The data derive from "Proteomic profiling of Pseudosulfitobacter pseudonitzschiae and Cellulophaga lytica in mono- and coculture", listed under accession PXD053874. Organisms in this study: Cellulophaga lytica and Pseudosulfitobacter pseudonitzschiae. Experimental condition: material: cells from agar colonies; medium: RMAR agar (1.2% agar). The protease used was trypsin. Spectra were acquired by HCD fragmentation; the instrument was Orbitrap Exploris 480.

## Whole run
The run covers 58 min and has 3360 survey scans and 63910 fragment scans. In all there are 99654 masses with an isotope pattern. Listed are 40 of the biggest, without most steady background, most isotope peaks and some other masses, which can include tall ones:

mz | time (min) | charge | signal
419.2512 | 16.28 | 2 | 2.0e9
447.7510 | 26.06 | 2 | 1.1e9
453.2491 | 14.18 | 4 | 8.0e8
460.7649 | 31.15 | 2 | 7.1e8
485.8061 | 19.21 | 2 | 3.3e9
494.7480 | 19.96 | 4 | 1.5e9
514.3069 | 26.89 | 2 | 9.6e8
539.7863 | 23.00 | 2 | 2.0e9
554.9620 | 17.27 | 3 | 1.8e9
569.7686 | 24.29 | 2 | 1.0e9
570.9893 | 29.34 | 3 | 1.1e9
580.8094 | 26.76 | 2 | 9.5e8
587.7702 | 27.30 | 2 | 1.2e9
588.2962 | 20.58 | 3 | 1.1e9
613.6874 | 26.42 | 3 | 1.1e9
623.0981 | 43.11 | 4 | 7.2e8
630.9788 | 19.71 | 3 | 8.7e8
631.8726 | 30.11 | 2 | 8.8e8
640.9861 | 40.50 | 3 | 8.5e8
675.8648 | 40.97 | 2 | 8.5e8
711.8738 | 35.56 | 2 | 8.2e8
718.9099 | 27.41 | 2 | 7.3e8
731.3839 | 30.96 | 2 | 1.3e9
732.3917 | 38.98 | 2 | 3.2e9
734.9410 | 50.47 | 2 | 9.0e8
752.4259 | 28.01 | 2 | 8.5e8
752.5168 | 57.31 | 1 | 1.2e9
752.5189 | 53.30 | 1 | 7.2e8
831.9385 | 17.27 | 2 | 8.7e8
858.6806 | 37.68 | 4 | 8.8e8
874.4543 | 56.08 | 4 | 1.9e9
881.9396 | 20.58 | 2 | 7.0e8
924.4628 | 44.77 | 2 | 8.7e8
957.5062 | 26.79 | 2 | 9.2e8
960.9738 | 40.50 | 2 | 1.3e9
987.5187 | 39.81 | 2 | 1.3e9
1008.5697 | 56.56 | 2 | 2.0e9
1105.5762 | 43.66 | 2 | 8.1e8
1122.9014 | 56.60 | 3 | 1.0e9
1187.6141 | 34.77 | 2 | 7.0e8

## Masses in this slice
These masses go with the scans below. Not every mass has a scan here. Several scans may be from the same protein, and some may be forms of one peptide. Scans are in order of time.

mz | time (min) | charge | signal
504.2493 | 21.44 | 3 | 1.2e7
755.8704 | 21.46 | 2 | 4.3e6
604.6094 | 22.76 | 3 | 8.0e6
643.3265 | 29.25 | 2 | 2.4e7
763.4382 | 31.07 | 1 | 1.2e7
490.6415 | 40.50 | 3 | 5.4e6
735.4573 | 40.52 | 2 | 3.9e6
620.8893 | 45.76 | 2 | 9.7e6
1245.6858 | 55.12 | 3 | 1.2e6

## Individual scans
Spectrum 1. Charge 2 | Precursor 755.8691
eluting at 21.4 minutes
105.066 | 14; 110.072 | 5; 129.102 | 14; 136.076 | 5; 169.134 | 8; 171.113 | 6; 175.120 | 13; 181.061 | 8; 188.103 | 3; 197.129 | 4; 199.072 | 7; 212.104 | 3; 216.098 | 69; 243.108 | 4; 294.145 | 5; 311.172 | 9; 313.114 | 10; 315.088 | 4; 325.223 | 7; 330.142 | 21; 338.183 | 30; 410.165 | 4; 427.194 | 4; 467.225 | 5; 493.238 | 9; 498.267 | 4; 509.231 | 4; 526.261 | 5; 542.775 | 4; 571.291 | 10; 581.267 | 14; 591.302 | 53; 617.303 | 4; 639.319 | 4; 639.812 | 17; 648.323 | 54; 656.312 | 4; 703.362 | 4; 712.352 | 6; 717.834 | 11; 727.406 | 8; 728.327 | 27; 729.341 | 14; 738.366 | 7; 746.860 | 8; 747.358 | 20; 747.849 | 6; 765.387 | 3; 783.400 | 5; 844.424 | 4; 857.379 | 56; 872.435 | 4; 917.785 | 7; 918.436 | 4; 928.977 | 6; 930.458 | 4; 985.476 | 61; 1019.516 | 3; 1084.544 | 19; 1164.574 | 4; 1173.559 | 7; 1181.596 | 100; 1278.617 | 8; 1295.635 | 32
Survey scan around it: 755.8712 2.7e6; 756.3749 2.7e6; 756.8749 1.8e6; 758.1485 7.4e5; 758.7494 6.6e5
Candidates, best first: {"SQNPVKEFNEYR": "99%"}
Explained peaks: 136.076 imm(Y) | 169.134 int PV-CO | 175.120 y1 | 188.103 a2 | 197.129 int PV | 199.072 b2-NH3 | 212.104 int NP | 216.098 b2 | 243.108 int QN | 311.172 int NPV | 313.114 b3-NH3 | 325.223 int PVK | 330.142 b3 | 338.183 y2 | 410.165 b4-NH3 | 427.194 b4 | 467.225 y3 | 493.238 y7++ | 498.267 a5 | 509.231 b5-NH3 | 526.261 b5 | 542.775 y8++ | 581.267 y4 | 591.302 y9++ | 639.319 y10-H2O++ | 639.812 y10-NH3++ | 648.323 y10++ | 712.352 y11++ | 746.860 precursor-H2O++ | 747.358 precursor-NH3++ | 765.387 b7-H2O | 783.400 b7 | 857.379 y6 | 985.476 y7 | 1084.544 y8 | 1164.574 y9-NH3 | 1173.559 b10 | 1181.596 y9 | 1278.617 y10-NH3 | 1295.635 y10

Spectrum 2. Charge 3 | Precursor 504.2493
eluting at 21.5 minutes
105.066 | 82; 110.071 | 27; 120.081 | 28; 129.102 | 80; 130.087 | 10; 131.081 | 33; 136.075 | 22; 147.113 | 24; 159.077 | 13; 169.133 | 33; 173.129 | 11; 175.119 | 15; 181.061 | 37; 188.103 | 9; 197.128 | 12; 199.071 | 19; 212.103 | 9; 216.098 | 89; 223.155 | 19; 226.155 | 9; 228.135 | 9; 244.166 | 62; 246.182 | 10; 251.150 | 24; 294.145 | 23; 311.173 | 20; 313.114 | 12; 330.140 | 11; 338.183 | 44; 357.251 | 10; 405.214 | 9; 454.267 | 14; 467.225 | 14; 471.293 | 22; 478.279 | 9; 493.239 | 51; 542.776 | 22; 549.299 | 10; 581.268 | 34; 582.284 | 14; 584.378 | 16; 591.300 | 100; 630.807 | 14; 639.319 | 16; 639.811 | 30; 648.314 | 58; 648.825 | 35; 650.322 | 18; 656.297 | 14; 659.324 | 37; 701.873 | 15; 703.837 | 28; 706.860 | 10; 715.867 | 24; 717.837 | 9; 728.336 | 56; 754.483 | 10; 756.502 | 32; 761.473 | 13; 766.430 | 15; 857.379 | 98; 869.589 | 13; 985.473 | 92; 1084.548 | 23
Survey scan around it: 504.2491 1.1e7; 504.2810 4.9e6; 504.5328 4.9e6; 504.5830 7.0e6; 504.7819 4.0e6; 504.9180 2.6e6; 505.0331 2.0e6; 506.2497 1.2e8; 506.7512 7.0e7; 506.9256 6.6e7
Same neutral mass as scan 1, at another charge and at about the same time. Shared peaks include scan 1's y3, y4, y6, y7, y7++, y8, y8++ and y9++.
Candidates, best first: {"SQNPVKEFNEYR": "99%"}
Explained peaks: 120.081 imm(F) | 136.075 imm(Y) | 169.133 int PV-CO | 175.119 y1 | 188.103 a2 | 197.128 int PV | 199.071 b2-NH3 | 212.103 int NP | 216.098 b2 | 311.173 int NPV | 313.114 b3-NH3 | 330.140 b3 | 338.183 y2 | 405.214 int KEF | 454.267 int PVKE | 467.225 y3 | 493.239 y7++ | 542.776 y8++ | 581.268 y4 | 591.300 y9++ | 639.319 y10-H2O++ | 639.811 y10-NH3++ | 703.837 y11-NH3++ | 728.336 y5 | 857.379 y6 | 985.473 y7 | 1084.548 y8

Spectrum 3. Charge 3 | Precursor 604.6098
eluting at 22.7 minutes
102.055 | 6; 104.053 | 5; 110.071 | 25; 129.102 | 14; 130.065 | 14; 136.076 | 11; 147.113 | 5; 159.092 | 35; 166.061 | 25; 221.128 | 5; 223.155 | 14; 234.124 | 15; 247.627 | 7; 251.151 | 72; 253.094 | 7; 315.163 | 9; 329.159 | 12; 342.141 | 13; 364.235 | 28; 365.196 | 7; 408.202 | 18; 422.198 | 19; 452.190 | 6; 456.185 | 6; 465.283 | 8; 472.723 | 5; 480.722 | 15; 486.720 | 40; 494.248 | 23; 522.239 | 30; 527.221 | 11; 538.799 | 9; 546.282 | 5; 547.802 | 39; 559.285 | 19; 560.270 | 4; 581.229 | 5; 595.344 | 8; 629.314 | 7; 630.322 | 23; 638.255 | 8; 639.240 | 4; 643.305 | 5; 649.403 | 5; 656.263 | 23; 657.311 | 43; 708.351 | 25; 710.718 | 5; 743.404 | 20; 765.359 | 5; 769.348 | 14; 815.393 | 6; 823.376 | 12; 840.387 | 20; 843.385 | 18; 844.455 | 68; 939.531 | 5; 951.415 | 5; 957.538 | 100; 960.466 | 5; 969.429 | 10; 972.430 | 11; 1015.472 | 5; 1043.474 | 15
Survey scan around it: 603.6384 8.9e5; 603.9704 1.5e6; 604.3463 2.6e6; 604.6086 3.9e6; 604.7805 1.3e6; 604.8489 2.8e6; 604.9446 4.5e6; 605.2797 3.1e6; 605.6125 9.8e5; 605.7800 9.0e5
Candidates, best first: {"RAHEYWEAIEANHEG": "99%"}
Explained peaks: 102.055 imm(E) | 110.071 imm(H) | 136.076 imm(Y) | 159.092 imm(W) | 247.627 b4++ | 329.159 b5++ | 342.141 y3 | 422.198 b6++ | 452.190 int EANH | 456.185 y4 | 486.720 b7++ | 494.248 b4 | 522.239 b8++ | 527.221 y5 | 629.314 a5 | 638.255 y6-H2O | 639.240 y6-NH3 | 643.305 b10++ | 656.263 y6 | 657.311 b5 | 769.348 y7 | 815.393 a6 | 840.387 y8 | 843.385 b6 | 951.415 y9-H2O | 969.429 y9 | 972.430 b7 | 1015.472 a8 | 1043.474 b8
Apparently also in the isolation window: IHLTLAPEGTR, 2+, precursor 604.35. Ions: 251.151 b2 | 364.235 b3 | 465.283 b4 | 559.285 y5 | 630.322 y6 | 649.403 b6 | 743.404 y7 | 844.455 y8 | 957.538 y9

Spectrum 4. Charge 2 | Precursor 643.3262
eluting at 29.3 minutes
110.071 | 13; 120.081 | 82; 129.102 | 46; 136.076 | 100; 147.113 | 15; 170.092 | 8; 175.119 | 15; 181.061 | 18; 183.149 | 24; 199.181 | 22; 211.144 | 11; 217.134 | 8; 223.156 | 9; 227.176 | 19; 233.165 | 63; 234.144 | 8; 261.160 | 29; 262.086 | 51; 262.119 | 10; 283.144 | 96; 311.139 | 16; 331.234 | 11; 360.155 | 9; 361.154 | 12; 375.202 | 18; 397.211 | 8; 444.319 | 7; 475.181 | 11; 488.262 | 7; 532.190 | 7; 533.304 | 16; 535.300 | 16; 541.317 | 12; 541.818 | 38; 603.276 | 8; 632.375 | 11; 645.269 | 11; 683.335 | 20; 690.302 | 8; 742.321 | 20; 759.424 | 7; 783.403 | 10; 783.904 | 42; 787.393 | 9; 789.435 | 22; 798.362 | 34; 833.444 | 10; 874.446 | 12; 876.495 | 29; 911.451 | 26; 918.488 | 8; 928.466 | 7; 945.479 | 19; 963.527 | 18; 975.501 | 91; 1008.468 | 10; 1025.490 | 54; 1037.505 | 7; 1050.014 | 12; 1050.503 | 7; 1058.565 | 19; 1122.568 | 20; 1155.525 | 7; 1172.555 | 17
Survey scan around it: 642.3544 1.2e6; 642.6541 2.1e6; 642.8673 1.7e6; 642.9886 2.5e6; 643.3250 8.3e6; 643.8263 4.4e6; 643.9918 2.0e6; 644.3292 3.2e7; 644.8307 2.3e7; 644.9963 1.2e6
Candidates, best first: {"IFNLDTNAYSK": "99%"}
Explained peaks: 120.081 imm(F) | 129.102 y1-H2O | 136.076 imm(Y) | 147.113 y1 | 233.165 a2 | 234.144 y2 | 261.160 b2 | 375.202 b3 | 397.211 y3 | 683.335 y6 | 798.362 y7 | 911.451 y8 | 1008.468 y9-NH3 | 1025.490 y9 | 1155.525 y10-NH3 | 1172.555 y10

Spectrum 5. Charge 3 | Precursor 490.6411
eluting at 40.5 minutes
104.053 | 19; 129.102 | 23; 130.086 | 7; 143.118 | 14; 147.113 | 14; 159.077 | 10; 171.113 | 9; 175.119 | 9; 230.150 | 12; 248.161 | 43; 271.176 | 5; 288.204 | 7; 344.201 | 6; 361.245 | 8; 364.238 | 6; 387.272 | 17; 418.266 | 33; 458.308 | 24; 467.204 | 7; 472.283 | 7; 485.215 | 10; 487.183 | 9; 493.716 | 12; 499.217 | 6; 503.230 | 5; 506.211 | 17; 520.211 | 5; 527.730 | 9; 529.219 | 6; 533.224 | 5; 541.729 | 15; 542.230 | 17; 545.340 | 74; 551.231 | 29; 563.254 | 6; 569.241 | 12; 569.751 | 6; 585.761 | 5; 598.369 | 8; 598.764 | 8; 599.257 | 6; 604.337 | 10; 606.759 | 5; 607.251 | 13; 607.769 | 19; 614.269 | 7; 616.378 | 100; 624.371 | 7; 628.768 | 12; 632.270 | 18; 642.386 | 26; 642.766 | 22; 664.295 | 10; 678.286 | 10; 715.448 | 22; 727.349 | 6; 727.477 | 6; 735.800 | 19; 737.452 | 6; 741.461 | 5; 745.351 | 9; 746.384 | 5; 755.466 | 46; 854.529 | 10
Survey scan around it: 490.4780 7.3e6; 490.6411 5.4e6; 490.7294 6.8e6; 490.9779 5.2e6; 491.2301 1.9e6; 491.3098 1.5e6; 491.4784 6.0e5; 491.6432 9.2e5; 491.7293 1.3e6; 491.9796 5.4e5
Candidates, best first: {"TKELLGLVASAVLR": "99%"}
Explained peaks: 143.118 int LG-CO | 159.077 int AS | 171.113 int LG | 175.119 y1 | 230.150 b2 | 271.176 y2-NH3 | 288.204 y2 | 387.272 y3 | 458.308 y4 | 545.340 y5 | 598.369 y6-H2O | 616.378 y6 | 624.371 b6-H2O | 642.386 b6 | 715.448 y7 | 737.452 b7-H2O | 755.466 b7 | 854.529 b8

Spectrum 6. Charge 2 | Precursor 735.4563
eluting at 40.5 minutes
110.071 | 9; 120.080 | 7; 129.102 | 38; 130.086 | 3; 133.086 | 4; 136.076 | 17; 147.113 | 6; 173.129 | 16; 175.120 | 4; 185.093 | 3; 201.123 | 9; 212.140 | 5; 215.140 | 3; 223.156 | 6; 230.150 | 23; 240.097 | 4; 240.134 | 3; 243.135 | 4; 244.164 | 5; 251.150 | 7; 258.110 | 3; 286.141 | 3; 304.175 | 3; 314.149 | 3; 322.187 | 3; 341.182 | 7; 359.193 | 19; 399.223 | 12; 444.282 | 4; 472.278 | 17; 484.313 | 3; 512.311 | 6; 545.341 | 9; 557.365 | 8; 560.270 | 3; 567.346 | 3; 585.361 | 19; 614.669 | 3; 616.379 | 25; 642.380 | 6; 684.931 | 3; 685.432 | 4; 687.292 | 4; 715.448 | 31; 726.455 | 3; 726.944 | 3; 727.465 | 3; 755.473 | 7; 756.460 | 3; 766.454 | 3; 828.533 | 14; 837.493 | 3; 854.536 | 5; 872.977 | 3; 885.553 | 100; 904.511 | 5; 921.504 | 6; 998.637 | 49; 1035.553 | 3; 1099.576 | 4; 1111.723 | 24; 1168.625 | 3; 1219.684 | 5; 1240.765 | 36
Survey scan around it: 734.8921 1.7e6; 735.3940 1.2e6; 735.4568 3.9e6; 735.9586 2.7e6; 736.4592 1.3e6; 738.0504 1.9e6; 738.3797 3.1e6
The same neutral mass as scan 5, in a different charge state and at about the same time. Shared peaks include scan 5's b2, b6, b7, b8, y1, y5, y6 and y7.
Candidates, best first: {"TKELLGLVASAVLR": "99%"}
Explained peaks: 175.120 y1 | 212.140 b2-H2O | 215.140 int EL-CO | 230.150 b2 | 243.135 int EL | 341.182 b3-H2O | 359.193 b3 | 444.282 a4 | 472.278 b4 | 484.313 int KELL | 545.341 y5 | 557.365 a5 | 567.346 b5-H2O | 585.361 b5 | 616.379 y6 | 642.380 b6 | 684.931 y13++ | 685.432 y13++ isotope | 715.448 y7 | 726.455 precursor-H2O++ | 726.944 precursor-NH3++ | 755.473 b7 | 828.533 y8 | 854.536 b8 | 885.553 y9 | 998.637 y10 | 1111.723 y11 | 1240.765 y12
Apparently also in the isolation window: HLALMPYVGDLLK, 2+, precursor 735.41. Ions: 147.113 y1 | 251.150 b2 | 322.187 b3 | 904.511 y8 | 1035.553 y9 | 1219.684 y11

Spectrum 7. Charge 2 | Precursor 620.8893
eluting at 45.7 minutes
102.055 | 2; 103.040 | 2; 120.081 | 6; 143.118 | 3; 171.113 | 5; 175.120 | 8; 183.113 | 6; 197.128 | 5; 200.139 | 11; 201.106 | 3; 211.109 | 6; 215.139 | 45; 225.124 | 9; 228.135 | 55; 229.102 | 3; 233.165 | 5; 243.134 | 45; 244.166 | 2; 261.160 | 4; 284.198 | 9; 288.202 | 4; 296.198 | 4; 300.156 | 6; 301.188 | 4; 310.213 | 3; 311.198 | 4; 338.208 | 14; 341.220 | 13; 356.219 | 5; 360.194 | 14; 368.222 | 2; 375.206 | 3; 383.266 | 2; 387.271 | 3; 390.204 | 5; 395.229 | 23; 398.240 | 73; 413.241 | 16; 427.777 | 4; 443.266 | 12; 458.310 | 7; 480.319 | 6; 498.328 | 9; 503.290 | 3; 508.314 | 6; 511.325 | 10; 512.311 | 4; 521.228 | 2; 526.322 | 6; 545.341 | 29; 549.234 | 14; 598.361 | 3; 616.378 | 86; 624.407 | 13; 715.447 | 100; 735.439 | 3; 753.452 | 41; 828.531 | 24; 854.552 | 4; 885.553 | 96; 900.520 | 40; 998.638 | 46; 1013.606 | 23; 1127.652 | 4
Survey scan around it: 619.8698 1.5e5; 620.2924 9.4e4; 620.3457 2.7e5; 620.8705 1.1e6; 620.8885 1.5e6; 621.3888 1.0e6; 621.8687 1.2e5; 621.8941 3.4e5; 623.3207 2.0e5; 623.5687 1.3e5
Relative to scan 6, this peptide measures about 229.13 Da lighter. Shared peaks include that scan's y1, y5, y6, y7, y8, y9 and y10. Shifted by that mass: scan 6's b5 to 356.219 (b3 here), b6 to 413.241 (b4 here).
Candidates, best first: {"ELLGLVASAVLR": "99%"}
Explained peaks: 102.055 a1 | 143.118 int LG-CO | 171.113 int LG | 175.120 y1 | 215.139 a2 | 225.124 b2-H2O | 243.134 b2 | 284.198 int LLG | 288.202 y2 | 338.208 b3-H2O | 341.220 int GLVA | 356.219 b3 | 383.266 int LGLV | 387.271 y3 | 395.229 b4-H2O | 413.241 b4 | 458.310 y4 | 498.328 a5 | 508.314 b5-H2O | 526.322 b5 | 545.341 y5 | 616.378 y6 | 715.447 y7 | 828.531 y8 | 885.553 y9 | 998.638 y10

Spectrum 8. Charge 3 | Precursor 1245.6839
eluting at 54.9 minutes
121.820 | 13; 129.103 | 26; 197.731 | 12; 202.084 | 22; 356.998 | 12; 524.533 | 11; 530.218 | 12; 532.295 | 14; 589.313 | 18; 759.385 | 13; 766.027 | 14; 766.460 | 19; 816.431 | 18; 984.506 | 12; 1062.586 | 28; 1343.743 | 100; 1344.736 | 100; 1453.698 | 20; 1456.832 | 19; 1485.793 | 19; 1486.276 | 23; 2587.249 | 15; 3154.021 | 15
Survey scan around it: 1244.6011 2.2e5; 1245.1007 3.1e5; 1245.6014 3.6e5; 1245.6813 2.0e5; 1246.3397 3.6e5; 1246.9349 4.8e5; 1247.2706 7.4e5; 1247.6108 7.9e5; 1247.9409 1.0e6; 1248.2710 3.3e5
Candidates, best first: none found

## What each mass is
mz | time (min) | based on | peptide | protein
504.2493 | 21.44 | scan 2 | SQNPVKEFNEYR | Alkylhydroperoxidase like protein, AhpD family (F0RFC6)
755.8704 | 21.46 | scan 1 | SQNPVKEFNEYR | Alkylhydroperoxidase like protein, AhpD family (F0RFC6)
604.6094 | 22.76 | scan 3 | RAHEYWEAIEANHEG | Alkylhydroperoxidase like protein, AhpD family (F0RFC6)
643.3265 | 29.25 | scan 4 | IFNLDTNAYSK | Alkylhydroperoxidase like protein, AhpD family (F0RFC6)
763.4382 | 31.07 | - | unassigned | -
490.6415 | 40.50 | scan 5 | TKELLGLVASAVLR | Alkylhydroperoxidase like protein, AhpD family (F0RFC6)
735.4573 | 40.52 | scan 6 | TKELLGLVASAVLR | Alkylhydroperoxidase like protein, AhpD family (F0RFC6)
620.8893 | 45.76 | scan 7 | ELLGLVASAVLR | Alkylhydroperoxidase like protein, AhpD family (F0RFC6)
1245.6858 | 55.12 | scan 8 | unassigned | -

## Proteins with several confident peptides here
- Scans 1, 2, 3, 4, 5, 6 and 7: 5 peptides of Alkylhydroperoxidase like protein, AhpD family (Celly_0033, F0RFC6). These scans cover residues 2-13, 31-41, 48-61 and 104-118 of its 118 residues.